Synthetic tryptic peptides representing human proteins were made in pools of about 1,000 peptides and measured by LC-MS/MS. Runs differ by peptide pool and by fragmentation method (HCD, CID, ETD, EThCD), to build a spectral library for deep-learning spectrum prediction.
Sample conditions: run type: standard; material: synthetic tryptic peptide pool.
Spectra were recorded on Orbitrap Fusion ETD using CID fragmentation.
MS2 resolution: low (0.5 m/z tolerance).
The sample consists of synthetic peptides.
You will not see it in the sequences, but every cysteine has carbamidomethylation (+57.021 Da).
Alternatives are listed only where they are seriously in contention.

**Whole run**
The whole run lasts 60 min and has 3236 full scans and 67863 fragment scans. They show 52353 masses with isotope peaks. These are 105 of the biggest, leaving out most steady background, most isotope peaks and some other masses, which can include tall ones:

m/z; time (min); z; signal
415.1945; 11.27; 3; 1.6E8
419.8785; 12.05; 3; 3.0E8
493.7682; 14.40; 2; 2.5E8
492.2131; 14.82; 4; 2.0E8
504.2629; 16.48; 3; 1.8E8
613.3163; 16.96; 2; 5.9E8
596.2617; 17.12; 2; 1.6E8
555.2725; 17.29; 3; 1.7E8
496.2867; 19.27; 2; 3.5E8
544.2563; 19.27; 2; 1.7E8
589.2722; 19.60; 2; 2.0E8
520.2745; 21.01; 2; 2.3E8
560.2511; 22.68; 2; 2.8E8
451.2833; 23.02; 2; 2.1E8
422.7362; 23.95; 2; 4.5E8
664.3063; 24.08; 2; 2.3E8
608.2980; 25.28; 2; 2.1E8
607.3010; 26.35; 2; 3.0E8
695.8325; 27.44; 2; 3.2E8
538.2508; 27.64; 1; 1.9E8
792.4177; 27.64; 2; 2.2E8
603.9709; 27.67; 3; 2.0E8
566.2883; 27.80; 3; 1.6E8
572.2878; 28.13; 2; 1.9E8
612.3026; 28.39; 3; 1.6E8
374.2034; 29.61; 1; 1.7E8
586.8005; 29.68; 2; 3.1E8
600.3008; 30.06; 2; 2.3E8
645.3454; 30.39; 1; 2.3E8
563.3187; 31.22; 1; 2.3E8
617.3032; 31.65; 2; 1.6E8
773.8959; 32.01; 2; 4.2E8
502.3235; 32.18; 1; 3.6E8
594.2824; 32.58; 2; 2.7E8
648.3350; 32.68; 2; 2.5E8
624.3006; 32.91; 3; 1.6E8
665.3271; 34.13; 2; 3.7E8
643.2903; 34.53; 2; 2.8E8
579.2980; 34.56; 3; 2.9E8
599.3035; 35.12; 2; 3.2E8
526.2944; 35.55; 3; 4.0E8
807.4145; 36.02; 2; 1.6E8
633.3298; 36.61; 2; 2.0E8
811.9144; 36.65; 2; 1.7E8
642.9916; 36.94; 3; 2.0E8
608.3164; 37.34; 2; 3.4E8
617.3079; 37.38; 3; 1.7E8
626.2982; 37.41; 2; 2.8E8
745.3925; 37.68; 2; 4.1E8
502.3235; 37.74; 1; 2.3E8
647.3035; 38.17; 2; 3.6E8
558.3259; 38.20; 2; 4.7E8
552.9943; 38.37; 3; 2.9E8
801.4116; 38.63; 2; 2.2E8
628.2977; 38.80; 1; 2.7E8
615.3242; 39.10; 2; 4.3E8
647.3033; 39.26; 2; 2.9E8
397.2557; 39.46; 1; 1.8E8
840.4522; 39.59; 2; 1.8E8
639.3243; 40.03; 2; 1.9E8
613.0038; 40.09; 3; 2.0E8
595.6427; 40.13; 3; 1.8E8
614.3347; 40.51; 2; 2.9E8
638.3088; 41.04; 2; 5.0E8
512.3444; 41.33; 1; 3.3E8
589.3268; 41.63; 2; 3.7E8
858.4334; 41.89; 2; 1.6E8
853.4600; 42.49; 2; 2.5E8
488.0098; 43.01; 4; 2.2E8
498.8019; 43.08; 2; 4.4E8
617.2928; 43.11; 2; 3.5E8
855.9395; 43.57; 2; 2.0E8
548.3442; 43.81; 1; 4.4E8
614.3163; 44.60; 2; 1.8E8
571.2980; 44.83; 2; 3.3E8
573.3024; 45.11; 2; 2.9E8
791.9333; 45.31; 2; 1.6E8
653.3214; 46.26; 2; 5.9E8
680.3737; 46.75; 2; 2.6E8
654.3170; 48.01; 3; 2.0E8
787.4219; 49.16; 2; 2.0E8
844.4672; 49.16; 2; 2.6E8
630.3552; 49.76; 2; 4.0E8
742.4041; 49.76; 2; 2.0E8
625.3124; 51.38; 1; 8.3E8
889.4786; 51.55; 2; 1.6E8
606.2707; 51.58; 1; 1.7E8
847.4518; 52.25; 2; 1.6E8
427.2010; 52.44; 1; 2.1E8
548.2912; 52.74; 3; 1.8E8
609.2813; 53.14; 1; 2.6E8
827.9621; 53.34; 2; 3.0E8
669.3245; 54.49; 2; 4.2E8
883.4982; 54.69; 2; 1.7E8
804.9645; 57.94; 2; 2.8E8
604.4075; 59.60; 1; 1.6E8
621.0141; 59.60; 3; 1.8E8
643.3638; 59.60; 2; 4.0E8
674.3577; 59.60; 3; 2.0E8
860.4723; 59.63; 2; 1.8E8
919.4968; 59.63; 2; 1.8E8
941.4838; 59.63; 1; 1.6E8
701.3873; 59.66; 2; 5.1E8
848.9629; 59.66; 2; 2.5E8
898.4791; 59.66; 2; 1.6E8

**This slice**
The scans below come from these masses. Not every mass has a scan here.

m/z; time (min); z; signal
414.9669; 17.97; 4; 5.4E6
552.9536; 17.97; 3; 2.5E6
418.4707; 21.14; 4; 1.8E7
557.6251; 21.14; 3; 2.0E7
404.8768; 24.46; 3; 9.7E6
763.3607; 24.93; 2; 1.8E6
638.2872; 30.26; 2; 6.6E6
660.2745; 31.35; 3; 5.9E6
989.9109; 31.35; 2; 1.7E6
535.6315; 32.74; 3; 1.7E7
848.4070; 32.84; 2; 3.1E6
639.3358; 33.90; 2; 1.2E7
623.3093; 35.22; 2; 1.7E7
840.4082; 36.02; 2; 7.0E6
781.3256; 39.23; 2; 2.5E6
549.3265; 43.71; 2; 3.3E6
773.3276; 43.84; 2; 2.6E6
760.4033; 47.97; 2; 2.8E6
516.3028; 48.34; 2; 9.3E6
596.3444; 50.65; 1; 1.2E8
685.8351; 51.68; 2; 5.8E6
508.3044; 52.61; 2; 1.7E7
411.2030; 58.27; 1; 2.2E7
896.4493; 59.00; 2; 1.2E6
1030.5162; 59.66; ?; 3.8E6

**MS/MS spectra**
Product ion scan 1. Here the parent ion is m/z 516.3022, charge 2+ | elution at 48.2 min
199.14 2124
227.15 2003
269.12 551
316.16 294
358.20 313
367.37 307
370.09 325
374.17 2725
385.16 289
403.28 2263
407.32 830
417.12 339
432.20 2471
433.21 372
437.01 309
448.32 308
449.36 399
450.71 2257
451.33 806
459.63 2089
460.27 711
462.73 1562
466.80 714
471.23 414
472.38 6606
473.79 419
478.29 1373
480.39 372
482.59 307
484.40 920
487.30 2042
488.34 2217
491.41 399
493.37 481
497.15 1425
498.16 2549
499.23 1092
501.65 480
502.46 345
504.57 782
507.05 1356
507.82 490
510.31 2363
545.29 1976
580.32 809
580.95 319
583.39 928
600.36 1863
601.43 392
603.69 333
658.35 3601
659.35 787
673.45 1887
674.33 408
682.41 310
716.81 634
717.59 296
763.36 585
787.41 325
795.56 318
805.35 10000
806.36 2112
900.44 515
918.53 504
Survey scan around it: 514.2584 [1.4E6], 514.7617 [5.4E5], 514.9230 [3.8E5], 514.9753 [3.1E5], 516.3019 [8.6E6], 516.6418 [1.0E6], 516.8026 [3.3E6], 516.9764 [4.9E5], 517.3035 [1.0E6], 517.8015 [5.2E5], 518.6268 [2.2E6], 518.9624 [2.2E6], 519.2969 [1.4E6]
Candidate: IIM(+15.99)ILYHL [99%]
Peak identities: 805.35 is y6, 658.35 is y5, 374.17 is b3, 432.20 is y3, 403.28 is y6++, 199.14 is a2, 806.36 is y6 M+1, 487.30 is b4, 227.15 is b2, 545.29 is y4, 600.36 is b5, 659.35 is y5 M+1, 763.36 is b6, 269.12 is y2, 900.44 is b7, 918.53 is y7, 601.43 is b5 M+1, 433.21 is y3 M+1, 787.41 is y6-H2O

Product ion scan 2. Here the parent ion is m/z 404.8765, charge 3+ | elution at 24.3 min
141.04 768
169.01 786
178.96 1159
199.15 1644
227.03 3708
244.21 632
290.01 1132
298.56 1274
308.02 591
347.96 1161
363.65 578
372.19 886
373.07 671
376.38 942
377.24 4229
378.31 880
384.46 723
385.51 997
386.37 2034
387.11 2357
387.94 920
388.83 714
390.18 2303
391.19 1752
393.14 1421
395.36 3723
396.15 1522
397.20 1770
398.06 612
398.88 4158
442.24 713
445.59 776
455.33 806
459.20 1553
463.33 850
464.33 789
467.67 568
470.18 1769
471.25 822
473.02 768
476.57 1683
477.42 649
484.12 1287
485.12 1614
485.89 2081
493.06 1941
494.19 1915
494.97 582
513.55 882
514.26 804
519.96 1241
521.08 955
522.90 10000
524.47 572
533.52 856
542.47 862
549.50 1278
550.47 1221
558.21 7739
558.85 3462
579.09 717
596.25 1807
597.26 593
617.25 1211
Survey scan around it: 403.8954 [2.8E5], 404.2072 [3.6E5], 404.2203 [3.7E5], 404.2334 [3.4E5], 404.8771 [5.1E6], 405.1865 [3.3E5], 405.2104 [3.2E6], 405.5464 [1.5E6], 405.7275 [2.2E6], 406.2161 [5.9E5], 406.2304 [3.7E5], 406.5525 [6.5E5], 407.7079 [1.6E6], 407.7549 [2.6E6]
Candidate: PAGPFFHNTPK [99%]
Peak identities: 522.90 is y9++, 558.21 is y10++, 398.88 is precursor-H2O+++, 596.25 is y5, 470.18 is b5, 485.12 is b9++ or y8-H2O++, 459.20 is y4, 298.56 is y5++, 617.25 is b6, 372.19 is y6++, 169.01 is b2, 445.59 is y7++, 141.04 is a2, 244.21 is y2, 597.26 is y5 M+1

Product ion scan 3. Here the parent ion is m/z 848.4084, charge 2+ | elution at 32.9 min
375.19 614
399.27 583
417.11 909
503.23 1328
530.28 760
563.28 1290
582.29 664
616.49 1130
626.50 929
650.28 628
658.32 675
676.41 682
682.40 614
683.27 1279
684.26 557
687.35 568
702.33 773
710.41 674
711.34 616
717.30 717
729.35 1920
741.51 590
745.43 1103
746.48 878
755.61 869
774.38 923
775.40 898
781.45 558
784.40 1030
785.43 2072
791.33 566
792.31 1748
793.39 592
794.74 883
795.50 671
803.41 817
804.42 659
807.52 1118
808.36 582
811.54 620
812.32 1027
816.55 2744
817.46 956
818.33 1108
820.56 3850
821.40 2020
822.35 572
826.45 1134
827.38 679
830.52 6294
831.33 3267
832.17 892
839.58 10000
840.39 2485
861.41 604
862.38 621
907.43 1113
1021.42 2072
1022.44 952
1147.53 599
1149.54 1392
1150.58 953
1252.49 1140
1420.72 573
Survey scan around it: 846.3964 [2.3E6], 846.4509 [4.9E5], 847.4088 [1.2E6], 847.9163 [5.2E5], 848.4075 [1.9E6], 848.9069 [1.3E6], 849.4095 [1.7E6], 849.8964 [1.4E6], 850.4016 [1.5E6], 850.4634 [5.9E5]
Candidate: QM(+15.99)TGLQCSSALGALDK [99%]
Peak identities: 839.58 is precursor-H2O++, 1021.42 is y10, 1149.54 is y11, 503.23 is y5, 616.49 is y6, 818.33 is b7-NH3, 784.40 is y15++, 1150.58 is y11 M+1, 1022.44 is y10 M+1, 774.38 is y8, 417.11 is b4-NH3, 530.28 is b5-NH3, 658.32 is b6-NH3, 375.19 is y3, 861.41 is y9, 1420.72 is y14, 687.35 is y7

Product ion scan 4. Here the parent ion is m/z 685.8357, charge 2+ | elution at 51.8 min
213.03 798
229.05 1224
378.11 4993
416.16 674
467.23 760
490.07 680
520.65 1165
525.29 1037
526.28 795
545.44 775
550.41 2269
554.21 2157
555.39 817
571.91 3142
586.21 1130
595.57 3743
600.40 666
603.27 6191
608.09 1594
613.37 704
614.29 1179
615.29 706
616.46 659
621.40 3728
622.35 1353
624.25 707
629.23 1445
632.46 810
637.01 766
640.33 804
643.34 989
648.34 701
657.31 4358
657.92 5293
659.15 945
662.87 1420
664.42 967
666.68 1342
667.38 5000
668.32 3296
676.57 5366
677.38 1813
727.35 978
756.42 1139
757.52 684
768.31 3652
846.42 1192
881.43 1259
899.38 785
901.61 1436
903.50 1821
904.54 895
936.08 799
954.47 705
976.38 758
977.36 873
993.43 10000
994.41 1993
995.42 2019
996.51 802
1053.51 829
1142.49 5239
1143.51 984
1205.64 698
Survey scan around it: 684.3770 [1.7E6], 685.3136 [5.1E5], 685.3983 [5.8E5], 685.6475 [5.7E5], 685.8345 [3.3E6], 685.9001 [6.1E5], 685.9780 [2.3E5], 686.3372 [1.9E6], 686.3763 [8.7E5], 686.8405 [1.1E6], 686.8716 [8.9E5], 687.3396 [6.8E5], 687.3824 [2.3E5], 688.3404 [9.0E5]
Candidate: VEFNLKDFPDF [99%]
Peak identities: 993.43 is b8, 603.27 is b5, 676.57 is precursor-H2O++, 1142.49 is y9, 378.11 is y3, 768.31 is y6, 571.91 is y9++, 995.42 is y8, 994.41 is b8 M+1, 881.43 is y7, 229.05 is b2, 846.42 is b7, 586.21 is b5-NH3, 525.29 is y4, 1143.51 is y9 M+1, 977.36 is y8-H2O, 640.33 is y5, 996.51 is y8 M+1, 976.38 is b8-NH3, 1205.64 is b10, 490.07 is b4

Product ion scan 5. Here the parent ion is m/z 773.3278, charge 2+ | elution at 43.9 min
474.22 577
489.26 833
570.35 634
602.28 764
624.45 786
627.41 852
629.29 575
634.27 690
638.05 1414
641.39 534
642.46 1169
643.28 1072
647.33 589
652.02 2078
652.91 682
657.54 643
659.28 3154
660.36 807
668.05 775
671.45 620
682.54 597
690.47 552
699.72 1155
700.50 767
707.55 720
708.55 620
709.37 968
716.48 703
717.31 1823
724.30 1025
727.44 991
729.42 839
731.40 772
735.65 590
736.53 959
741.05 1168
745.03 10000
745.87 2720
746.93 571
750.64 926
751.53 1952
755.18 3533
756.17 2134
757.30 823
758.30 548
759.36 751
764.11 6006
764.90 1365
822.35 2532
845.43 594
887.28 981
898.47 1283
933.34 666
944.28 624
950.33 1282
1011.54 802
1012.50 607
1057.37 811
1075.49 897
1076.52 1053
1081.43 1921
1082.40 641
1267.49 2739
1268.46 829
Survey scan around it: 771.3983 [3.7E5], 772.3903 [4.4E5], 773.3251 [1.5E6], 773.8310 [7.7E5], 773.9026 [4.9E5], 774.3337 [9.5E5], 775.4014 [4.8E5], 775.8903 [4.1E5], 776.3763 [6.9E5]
Candidate: FMGEMQYGLFHGE [99%]
Peak identities: 764.11 is precursor-H2O++, 659.28 is y6, 1267.49 is y11, 822.35 is y7, 1081.43 is y9, 950.33 is y8, 699.72 is y12++ or b12++, 724.30 is b6, 887.28 is b7, 489.26 is y4, 1268.46 is y11 M+1, 1057.37 is b9, 660.36 is y6 M+1, 602.28 is y5, 634.27 is y11++, 933.34 is y8-NH3, 1082.40 is y9 M+1, 944.28 is b8, 641.39 is y6-H2O

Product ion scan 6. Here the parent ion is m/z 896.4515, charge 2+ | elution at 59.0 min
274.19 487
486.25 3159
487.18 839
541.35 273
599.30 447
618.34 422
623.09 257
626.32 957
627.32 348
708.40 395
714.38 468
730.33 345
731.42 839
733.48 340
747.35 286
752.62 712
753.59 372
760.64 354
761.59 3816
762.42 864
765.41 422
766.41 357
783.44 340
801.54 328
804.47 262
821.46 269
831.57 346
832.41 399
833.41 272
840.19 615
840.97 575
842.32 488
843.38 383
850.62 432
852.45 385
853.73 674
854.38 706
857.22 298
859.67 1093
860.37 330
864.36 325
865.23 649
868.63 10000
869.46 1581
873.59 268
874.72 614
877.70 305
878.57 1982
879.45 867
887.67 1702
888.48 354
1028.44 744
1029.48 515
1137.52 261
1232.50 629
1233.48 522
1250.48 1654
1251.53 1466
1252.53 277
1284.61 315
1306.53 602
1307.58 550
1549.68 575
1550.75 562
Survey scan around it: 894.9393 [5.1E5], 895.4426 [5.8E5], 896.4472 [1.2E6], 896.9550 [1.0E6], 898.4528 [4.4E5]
Candidate: no reliable match

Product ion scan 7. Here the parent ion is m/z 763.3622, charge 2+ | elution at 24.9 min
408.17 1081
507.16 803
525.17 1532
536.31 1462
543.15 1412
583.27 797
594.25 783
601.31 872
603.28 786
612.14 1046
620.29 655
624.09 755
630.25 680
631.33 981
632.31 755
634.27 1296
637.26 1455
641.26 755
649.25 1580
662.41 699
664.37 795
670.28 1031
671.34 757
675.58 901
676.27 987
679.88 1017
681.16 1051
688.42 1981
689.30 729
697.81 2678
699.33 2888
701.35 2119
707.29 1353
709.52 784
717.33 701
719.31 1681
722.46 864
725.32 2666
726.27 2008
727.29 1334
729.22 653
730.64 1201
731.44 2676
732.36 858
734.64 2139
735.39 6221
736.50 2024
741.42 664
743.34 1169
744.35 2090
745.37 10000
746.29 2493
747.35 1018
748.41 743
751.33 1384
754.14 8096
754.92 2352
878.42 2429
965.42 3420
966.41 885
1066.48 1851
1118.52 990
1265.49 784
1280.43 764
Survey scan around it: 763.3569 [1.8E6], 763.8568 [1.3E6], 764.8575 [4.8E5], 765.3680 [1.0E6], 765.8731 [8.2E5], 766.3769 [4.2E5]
Candidate: EDNTTSIKTQM(+15.99)EL [90%]
Peak identities: 754.14 is precursor-H2O++, 965.42 is y8, 697.81 is b12++, 878.42 is y7, 744.35 is b7-NH3, 1066.48 is y9, 536.31 is y4, 637.26 is y5, 543.15 is b5-H2O, 743.34 is b7-H2O, 408.17 is y3, 1118.52 is b10, 966.41 is y8 M+1, 1265.49 is b11, 641.26 is y11++, 630.25 is b6-H2O

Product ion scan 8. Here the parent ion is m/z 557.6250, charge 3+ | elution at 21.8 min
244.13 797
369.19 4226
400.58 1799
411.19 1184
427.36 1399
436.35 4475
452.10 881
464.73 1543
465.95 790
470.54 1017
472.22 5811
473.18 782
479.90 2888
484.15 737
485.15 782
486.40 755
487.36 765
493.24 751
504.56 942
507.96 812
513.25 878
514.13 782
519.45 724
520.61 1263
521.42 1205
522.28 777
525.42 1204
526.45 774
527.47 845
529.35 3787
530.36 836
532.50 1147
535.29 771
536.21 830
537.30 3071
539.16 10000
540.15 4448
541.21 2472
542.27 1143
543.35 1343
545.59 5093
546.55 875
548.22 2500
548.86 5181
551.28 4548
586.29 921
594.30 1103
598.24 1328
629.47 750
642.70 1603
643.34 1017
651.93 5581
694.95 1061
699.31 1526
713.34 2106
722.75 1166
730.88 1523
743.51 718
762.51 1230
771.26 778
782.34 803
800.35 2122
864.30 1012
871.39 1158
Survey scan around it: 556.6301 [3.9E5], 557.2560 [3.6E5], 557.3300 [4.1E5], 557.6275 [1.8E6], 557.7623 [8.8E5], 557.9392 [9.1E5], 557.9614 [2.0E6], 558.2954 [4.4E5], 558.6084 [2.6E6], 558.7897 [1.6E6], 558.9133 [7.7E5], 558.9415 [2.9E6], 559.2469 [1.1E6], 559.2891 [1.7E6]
Candidate: VHHLVLTASDGGDPPR [99%]
Peak identities: 651.93 is b13++, 436.35 is y9++ or b8++, 369.19 is y3, 537.30 is b10++, 479.90 is b9++, 541.21 is y5, 800.35 is y8 or b7, 713.34 is y7, 400.58 is y8++, 699.31 is b6, 427.36 is b8-H2O++ or y9-H2O++, 543.35 is y11++, 598.24 is y6, 871.39 is y9 or b8, 542.27 is y5 M+1, 594.30 is b12++, 586.29 is b5, 782.34 is y8-H2O or b7-H2O, 244.13 is b4++, 487.36 is b4, 484.15 is y4

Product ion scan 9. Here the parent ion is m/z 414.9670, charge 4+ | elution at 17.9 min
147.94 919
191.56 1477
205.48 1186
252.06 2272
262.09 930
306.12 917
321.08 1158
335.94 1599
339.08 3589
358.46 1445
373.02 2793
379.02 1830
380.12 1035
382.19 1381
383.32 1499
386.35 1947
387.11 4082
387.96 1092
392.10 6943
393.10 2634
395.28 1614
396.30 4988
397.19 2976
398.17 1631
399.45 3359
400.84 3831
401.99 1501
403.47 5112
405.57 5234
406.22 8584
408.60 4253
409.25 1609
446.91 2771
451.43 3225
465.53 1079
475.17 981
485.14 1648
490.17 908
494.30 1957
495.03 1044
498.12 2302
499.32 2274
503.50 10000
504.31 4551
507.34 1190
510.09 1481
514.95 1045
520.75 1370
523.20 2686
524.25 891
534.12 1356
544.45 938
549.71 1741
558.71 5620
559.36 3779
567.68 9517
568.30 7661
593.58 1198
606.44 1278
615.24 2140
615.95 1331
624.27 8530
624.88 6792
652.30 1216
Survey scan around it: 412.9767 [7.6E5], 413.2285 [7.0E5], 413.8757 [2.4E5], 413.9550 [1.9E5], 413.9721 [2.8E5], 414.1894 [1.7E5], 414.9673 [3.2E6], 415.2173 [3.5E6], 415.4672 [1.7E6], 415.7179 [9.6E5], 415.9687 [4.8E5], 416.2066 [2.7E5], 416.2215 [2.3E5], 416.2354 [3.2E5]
Candidate: HNSALEIHKAIHTGE [99%]
Peak identities: 503.50 is y9++, 567.68 is y10++, 624.27 is y11++, 339.08 is b3, 451.43 is b12+++ or b8++, 446.91 is y8++, 523.20 is b5, 252.06 is b2, 383.32 is b7++, 652.30 is b6, 321.08 is b3-H2O, 147.94 is y1, 306.12 is y3, 524.25 is b5 M+1

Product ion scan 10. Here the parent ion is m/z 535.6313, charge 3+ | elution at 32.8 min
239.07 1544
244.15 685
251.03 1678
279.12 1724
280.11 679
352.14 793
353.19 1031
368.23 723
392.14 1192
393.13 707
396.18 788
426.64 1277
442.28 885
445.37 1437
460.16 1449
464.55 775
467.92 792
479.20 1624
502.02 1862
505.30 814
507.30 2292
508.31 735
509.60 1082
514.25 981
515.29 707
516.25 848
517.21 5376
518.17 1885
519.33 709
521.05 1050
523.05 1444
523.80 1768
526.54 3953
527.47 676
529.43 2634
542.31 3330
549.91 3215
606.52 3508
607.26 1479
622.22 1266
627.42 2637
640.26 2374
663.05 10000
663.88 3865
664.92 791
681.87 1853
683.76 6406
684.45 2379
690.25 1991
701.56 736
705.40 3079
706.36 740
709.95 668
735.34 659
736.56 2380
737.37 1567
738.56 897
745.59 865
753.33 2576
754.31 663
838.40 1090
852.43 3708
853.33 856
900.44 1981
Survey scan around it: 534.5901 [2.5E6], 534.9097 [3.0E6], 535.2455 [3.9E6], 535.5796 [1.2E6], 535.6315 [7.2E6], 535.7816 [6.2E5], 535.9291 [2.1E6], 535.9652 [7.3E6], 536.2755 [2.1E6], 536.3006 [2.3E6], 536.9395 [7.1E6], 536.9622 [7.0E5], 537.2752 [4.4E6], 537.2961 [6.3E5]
Candidate: THISNSLFYPLGKK [99%]
Peak identities: 683.76 is y12++, 526.54 is y9++, 852.43 is y7, 542.31 is y5, 705.40 is y6, 627.42 is y11++, 753.33 is b7, 640.26 is b6, 900.44 is b8, 239.07 is b2, 445.37 is y4, 426.64 is y7++, 622.22 is b6-H2O, 353.19 is y6++, 853.33 is y7 M+1, 352.14 is b3, 706.36 is y6 M+1, 368.23 is b7-H2O++, 754.31 is b7 M+1, 735.34 is b7-H2O

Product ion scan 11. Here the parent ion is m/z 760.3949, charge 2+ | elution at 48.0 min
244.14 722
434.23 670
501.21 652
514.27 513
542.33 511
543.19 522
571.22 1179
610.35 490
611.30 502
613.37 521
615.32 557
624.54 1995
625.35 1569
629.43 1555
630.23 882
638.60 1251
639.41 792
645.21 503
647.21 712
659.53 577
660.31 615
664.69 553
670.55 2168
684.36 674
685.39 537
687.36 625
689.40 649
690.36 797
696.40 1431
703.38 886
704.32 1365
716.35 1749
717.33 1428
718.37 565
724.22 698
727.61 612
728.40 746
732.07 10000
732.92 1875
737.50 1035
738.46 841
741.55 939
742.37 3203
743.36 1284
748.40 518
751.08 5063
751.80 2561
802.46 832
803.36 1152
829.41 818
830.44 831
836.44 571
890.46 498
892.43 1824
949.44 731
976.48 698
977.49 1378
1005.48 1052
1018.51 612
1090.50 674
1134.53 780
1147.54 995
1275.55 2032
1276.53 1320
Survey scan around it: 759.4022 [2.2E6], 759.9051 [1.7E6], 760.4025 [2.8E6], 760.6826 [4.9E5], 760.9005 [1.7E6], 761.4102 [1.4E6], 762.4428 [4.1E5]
Candidate: DQQEHVVPKSQPK [75%]; else SFNMLPSIAVSEPK [10%]; else anything else [15%]
The evidence is split between these peptides.
Peak identities for the leading candidate: 751.08 is precursor-H2O++, 737.50 is b6, 703.38 is y12++, 684.36 is y6, 501.21 is b4, 836.44 is b7, 610.35 is a5

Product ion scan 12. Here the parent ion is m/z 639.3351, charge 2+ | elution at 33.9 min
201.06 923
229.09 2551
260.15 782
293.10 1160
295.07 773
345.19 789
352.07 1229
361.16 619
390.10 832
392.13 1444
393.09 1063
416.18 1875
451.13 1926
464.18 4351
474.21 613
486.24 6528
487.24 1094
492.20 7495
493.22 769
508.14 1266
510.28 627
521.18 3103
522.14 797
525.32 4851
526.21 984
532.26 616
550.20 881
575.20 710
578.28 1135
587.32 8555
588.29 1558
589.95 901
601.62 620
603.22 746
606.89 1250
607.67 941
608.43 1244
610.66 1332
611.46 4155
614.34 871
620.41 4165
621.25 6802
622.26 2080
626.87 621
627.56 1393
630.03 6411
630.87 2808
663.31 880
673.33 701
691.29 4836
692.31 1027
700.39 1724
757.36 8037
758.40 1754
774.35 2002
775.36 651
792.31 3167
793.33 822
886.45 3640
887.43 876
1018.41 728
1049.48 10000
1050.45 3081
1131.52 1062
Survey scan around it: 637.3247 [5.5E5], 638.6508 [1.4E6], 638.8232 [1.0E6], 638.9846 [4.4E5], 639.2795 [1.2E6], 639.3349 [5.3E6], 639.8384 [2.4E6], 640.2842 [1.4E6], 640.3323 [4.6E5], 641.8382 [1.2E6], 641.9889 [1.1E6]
Candidate: VEYEGITPELK [99%]
Peak identities: 1049.48 is y9, 587.32 is y5, 757.36 is y7, 486.24 is y4, 630.03 is precursor-H2O++, 525.32 is y9++, 691.29 is b6, 886.45 is y8, 792.31 is b7, 521.18 is b4, 1050.45 is y9 M+1, 229.09 is b2, 774.35 is b7-H2O, 758.40 is y7 M+1, 700.39 is y6, 588.29 is y5 M+1, 392.13 is b3, 578.28 is b5, 487.24 is y4 M+1, 1131.52 is b10, 692.31 is b6 M+1, 201.06 is a2, 589.95 is y10++, 550.20 is a5, 663.31 is a6, 887.43 is y8 M+1, 793.33 is b7 M+1, 522.14 is b4 M+1, 260.15 is y2, 1018.41 is b9, 673.33 is b6-H2O

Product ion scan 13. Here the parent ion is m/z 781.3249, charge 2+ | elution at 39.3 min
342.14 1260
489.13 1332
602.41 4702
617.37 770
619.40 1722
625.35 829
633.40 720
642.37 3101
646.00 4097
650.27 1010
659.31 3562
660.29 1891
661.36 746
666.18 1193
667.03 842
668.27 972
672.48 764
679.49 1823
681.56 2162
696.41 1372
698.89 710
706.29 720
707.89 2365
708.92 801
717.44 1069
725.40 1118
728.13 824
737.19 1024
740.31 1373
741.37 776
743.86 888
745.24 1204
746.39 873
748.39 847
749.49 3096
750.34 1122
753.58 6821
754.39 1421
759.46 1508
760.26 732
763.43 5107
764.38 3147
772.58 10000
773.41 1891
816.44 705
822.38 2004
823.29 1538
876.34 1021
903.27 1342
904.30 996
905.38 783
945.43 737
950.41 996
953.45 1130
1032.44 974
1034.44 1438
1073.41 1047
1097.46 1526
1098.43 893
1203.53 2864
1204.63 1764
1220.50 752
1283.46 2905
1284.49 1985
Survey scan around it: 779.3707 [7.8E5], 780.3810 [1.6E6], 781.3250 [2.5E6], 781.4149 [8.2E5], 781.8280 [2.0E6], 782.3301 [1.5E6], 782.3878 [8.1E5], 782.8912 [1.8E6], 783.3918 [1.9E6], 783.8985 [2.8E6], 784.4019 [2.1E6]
Compared with scan 5, the neutral mass is about 15.99 Da heavier. Recurring here: scan 5's y4, y5, y6, y7 and y8. Shifted by that mass: scan 5's b6 to 740.31, b7 to 903.27, b9 to 1073.41, y9 to 1097.46, y11 to 1283.46.
Candidate: FMGEM(+15.99)QYGLFHGE [99%]
Peak identities: 772.58 is precursor-H2O++, 602.41 is y5, 659.31 is y6, 642.37 is y11++, 1283.46 is y11, 1203.53 is b10-NH3, 707.89 is y12++ or b12++, 822.38 is y7, 1284.49 is y11 M+1, 660.29 is y6 M+1, 1204.63 is b10-NH3 M+1, 1097.46 is y9, 740.31 is b6, 903.27 is b7, 489.13 is y4, 342.14 is y3, 1073.41 is b9, 904.30 is b7 M+1, 950.41 is y8, 1098.43 is y9 M+1, 741.37 is b6 M+1, 1220.50 is b10, 633.40 is y11-H2O++

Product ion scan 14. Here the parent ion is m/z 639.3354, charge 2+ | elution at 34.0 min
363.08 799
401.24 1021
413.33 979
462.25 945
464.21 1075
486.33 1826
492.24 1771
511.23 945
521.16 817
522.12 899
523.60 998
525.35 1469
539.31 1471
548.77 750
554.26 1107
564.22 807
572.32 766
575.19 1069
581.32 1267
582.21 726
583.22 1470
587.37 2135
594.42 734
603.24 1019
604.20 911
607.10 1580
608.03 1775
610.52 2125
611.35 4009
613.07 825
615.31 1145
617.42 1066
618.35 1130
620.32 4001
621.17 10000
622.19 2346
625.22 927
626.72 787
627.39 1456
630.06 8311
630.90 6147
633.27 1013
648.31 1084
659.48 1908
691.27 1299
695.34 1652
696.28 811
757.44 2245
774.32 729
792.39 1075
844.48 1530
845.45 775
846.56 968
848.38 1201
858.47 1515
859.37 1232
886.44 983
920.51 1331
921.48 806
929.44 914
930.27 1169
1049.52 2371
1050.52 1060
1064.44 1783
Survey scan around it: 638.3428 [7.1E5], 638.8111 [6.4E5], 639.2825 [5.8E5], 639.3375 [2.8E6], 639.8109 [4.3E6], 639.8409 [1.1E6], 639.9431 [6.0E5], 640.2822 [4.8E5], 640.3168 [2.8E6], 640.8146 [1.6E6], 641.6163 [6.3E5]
Same precursor as scan 12 and at about the same time. Shared peaks include scan 12's b6, b7, y4, y5, y7, y8, y9 and y9++.
Candidate: VEYEGITPELK [99%]
Peak identities: 630.06 is precursor-H2O++, 1049.52 is y9, 757.44 is y7, 587.37 is y5, 486.33 is y4, 525.35 is y9++, 691.27 is b6, 792.39 is b7, 1050.52 is y9 M+1, 886.44 is y8, 521.16 is b4, 774.32 is b7-H2O

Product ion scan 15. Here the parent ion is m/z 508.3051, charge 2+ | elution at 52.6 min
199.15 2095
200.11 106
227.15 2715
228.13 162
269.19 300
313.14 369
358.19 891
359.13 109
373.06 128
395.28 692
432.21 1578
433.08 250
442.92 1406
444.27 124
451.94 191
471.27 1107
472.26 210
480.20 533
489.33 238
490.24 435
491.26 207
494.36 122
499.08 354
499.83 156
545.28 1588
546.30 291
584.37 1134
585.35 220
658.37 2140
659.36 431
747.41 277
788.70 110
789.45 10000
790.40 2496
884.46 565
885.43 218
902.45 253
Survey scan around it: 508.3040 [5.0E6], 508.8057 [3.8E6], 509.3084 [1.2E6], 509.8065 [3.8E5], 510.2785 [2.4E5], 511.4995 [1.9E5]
Against scan 1, this peptide measures about 15.99 Da lighter. Shared peaks include that scan's b2, y2, y3, y4 and y5. Moved by the same mass: scan 1's b3 to 358.19, b4 to 471.27, b5 to 584.37, b6 to 747.41, b7 to 884.46.
Candidate: IIMILYHL [99%]
Peak identities: 789.45 is y6, 227.15 is b2, 790.40 is y6 M+1, 658.37 is y5, 199.15 is a2, 545.28 is y4, 432.21 is y3, 442.92 is b7++, 584.37 is b5, 471.27 is b4, 358.19 is b3, 395.28 is y6++, 884.46 is b7, 659.36 is y5 M+1, 269.19 is y2, 546.30 is y4 M+1, 747.41 is b6, 902.45 is y7, 433.08 is y3 M+1, 585.35 is b5 M+1, 885.43 is b7 M+1, 472.26 is b4 M+1, 359.13 is b3 M+1

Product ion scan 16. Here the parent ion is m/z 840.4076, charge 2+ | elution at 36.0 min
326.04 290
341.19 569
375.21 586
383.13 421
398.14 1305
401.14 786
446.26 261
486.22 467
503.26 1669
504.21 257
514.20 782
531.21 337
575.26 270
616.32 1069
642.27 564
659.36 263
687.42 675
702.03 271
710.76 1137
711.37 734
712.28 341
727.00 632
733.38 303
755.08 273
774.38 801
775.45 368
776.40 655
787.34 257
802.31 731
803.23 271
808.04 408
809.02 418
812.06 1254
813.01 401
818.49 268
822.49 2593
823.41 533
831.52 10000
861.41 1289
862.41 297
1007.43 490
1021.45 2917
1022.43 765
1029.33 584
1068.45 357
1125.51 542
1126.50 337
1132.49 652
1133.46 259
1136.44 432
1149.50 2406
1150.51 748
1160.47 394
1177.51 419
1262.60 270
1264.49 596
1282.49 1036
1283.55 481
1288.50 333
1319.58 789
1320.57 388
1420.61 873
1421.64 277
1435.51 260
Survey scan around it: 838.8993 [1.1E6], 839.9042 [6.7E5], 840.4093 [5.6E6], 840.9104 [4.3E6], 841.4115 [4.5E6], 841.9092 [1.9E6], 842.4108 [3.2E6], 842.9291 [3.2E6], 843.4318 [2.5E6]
Against scan 3, the neutral mass is about 16.00 Da lighter. The peaks in common include that scan's y5, y6, y7, y8, y9, y10, y11 and y14. Moved by the same mass, divided by the ion's charge: scan 3's y15++ to 776.40.
Candidate: QMTGLQCSSALGALDK [99%]
Peak identities: 831.52 is precursor-H2O++, 1021.45 is y10, 1149.50 is y11, 503.26 is y5, 861.41 is y9, 710.76 is y14++, 616.32 is y6, 1420.61 is y14, 774.38 is y8, 1319.58 is y13, 401.14 is b4-NH3, 514.20 is b5-NH3, 1022.43 is y10 M+1, 1150.51 is y11 M+1, 802.31 is b7-NH3, 687.42 is y7, 776.40 is y15++, 1132.49 is y11-NH3, 375.21 is y3, 642.27 is b6-NH3, 486.22 is y5-NH3, 1177.51 is b11, 1160.47 is b11-NH3, 1320.57 is y13 M+1, 775.45 is y8 M+1, 531.21 is b5, 1288.50 is b13-NH3, 862.41 is y9 M+1, 1421.64 is y14 M+1, 803.23 is b7-NH3 M+1, 575.26 is y11++, 1262.60 is y12, 659.36 is b6, 446.26 is y4, 1133.46 is y11-NH3 M+1, 504.21 is y5 M+1

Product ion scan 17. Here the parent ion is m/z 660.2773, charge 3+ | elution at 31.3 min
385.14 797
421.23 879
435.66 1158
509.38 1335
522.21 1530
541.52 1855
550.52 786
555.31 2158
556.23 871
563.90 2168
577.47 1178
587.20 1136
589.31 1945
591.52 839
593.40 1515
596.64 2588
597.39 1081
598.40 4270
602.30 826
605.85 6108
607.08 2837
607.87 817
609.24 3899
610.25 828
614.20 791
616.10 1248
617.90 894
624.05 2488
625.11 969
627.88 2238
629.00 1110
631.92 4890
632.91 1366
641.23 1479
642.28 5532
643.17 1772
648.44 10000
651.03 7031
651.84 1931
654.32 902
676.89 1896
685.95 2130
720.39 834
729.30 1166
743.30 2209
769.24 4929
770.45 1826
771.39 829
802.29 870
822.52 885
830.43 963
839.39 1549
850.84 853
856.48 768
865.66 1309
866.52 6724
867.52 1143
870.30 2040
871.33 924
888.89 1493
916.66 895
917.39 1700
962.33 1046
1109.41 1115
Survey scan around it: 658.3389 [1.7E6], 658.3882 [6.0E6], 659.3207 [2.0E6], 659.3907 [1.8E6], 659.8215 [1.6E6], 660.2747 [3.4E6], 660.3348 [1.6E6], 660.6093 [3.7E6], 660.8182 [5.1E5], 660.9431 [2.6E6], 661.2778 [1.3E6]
Candidate: DSVYHLSCFTCSTCNK [99%]
Peak identities: 605.85 is b10++, 769.24 is y6, 609.24 is y5, 555.31 is b9++, 685.95 is b11++, 870.30 is y7, 589.31 is y9++, 839.39 is y13++, 522.21 is y4, 888.89 is y14++, 509.38 is y8++, 729.30 is b12++, 1109.41 is b9, 962.33 is b8, 871.33 is y7 M+1, 421.23 is y3, 802.29 is b7, 610.25 is y5 M+1, 602.30 is b5, 385.14 is y6++

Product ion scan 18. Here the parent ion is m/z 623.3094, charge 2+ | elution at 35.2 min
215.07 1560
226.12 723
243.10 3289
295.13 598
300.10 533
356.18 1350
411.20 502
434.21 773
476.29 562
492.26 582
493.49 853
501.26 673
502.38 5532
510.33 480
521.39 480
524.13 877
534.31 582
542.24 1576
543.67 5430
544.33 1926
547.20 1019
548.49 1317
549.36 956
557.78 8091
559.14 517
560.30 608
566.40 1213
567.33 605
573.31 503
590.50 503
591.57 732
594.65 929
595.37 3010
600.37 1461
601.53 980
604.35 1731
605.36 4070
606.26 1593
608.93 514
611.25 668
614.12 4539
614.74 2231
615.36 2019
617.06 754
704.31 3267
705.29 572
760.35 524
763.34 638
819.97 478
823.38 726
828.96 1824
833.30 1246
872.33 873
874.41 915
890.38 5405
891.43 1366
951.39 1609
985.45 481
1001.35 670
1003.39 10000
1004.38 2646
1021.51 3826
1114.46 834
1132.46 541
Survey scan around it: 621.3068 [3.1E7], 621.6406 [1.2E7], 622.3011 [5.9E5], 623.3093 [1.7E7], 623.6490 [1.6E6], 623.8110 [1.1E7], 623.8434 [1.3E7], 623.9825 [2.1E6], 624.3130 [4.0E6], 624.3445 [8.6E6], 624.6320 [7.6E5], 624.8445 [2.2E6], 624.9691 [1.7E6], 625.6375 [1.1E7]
Candidate: LELGESGHQYL [99%]
Peak identities: 1003.39 is y9, 557.78 is b10++ or y10-H2O++, 502.38 is y9++, 890.38 is y8, 614.12 is precursor-H2O++, 243.10 is b2, 704.31 is y6, 1004.38 is y9 M+1, 951.39 is b9, 542.24 is b5 or y4-H2O, 215.07 is a2, 891.43 is y8 M+1, 356.18 is b3, 833.30 is y7, 872.33 is y8-H2O, 1114.46 is b10, 823.38 is b8, 226.12 is b2-NH3, 611.25 is b6-H2O, 560.30 is y4, 295.13 is y2, 705.29 is y6 M+1, 1132.46 is y10, 985.45 is y9-H2O

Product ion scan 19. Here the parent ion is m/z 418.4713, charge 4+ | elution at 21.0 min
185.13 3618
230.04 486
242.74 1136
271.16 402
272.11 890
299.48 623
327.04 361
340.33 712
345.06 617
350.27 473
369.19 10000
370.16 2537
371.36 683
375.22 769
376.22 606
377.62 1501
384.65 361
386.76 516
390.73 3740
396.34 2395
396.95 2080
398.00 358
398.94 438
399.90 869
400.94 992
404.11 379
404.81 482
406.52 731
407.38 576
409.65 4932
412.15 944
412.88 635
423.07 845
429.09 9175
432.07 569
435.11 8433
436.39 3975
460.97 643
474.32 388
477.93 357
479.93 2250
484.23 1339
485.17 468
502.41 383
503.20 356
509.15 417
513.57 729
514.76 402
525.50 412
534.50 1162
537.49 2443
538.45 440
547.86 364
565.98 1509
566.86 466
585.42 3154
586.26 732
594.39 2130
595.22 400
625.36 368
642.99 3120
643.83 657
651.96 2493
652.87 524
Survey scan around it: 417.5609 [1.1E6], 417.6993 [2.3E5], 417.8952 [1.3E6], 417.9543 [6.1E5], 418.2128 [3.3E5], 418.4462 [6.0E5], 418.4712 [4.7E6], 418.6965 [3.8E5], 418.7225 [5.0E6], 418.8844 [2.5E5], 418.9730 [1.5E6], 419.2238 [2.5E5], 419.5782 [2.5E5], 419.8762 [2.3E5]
Same neutral mass as scan 8, at another charge. Shared peaks include that scan's b9++, b10++, b12++, b13++, y3 and y4.
Candidate: VHHLVLTASDGGDPPR [99%]
Peak identities: 369.19 is y3, 435.11 is b13+++, 436.39 is y9++ or b8++, 185.13 is y3++, 585.42 is b12-H2O++, 642.99 is b13-H2O++, 370.16 is y3 M+1, 651.96 is b13++, 537.49 is b10++, 479.93 is b9++, 594.39 is b12++, 565.98 is b11++, 377.62 is b11+++, 484.23 is y4, 242.74 is y4++, 400.94 is y8++ or b7++, 272.11 is y2, 485.17 is y4 M+1

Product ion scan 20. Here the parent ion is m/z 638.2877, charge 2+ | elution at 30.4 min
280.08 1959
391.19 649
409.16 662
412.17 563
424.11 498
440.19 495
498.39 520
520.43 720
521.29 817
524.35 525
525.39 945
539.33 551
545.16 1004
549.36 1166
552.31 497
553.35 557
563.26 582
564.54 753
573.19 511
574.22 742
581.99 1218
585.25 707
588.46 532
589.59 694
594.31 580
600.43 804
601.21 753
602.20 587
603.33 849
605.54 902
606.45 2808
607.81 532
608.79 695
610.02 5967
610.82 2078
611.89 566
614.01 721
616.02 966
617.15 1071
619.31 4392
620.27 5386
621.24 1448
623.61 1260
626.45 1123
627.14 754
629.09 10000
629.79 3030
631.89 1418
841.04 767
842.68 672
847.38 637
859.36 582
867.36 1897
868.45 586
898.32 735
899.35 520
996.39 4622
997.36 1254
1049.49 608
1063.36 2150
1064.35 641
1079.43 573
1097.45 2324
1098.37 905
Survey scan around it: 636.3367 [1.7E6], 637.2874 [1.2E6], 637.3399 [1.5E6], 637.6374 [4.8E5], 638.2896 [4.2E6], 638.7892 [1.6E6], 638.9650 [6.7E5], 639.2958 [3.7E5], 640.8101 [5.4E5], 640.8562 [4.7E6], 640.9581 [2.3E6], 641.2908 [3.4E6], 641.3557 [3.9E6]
Candidate: LVDTHGPFETC [99%]
Peak identities: 629.09 is precursor-H2O++, 996.39 is b9, 1097.45 is b10, 1063.36 is y9, 280.08 is y2, 867.36 is b8, 997.36 is b9 M+1, 581.99 is y10++, 549.36 is b10++, 1098.37 is b10 M+1, 409.16 is y3, 1064.35 is y9 M+1, 847.38 is y7, 868.45 is b8 M+1, 1079.43 is b10-H2O, 424.11 is y7++

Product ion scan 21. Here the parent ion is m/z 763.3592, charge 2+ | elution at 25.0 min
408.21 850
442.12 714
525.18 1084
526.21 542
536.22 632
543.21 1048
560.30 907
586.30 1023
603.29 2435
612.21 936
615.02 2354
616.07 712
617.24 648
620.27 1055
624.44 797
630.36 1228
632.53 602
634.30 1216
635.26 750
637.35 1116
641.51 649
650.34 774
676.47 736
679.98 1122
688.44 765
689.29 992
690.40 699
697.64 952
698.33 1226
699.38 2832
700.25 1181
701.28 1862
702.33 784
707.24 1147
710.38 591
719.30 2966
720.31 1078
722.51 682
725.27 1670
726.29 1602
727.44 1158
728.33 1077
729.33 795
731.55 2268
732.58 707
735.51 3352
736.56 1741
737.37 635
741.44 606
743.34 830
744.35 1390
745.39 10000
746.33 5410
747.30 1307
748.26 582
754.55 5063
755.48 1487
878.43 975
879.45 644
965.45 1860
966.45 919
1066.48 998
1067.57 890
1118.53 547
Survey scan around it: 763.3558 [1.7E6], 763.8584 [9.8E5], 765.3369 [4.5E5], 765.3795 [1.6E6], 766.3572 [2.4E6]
Same precursor as scan 7 and at about the same time. The peaks in common include that scan's b10, y3, y4, y5, y7, y8, y9 and y11++.
Candidate: EDNTTSIKTQM(+15.99)EL [99%]
Peak identities: 754.55 is precursor-H2O++, 965.45 is y8, 744.35 is b7-NH3, 630.36 is b6-H2O, 637.35 is y5, 620.27 is y5-NH3 or a6, 543.21 is b5-H2O, 1066.48 is y9, 878.43 is y7, 966.45 is y8 M+1, 408.21 is y3, 743.34 is b7-H2O, 442.12 is b4-H2O, 641.51 is y11++, 879.45 is y7 M+1, 536.22 is y4, 1118.53 is b10

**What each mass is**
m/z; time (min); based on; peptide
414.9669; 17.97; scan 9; HNSALEIHKAIHTGE
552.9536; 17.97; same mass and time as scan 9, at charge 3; HNSALEIHKAIHTGE
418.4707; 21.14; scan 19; VHHLVLTASDGGDPPR
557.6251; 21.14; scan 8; VHHLVLTASDGGDPPR
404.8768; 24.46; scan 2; PAGPFFHNTPK
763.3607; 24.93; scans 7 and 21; EDNTTSIKTQM(+15.99)EL
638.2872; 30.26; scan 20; LVDTHGPFETC
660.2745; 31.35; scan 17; DSVYHLSCFTCSTCNK
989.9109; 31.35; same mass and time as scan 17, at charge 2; DSVYHLSCFTCSTCNK
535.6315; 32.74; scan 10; THISNSLFYPLGKK
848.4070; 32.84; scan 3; QM(+15.99)TGLQCSSALGALDK
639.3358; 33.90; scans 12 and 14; VEYEGITPELK
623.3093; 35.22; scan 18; LELGESGHQYL
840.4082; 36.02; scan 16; QMTGLQCSSALGALDK
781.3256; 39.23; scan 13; FMGEM(+15.99)QYGLFHGE
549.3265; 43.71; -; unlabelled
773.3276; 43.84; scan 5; FMGEMQYGLFHGE
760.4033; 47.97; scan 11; DQQEHVVPKSQPK (uncertain)
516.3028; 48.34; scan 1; IIM(+15.99)ILYHL
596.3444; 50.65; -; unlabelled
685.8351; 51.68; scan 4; VEFNLKDFPDF
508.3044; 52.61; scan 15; IIMILYHL
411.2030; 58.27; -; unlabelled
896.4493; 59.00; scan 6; unlabelled
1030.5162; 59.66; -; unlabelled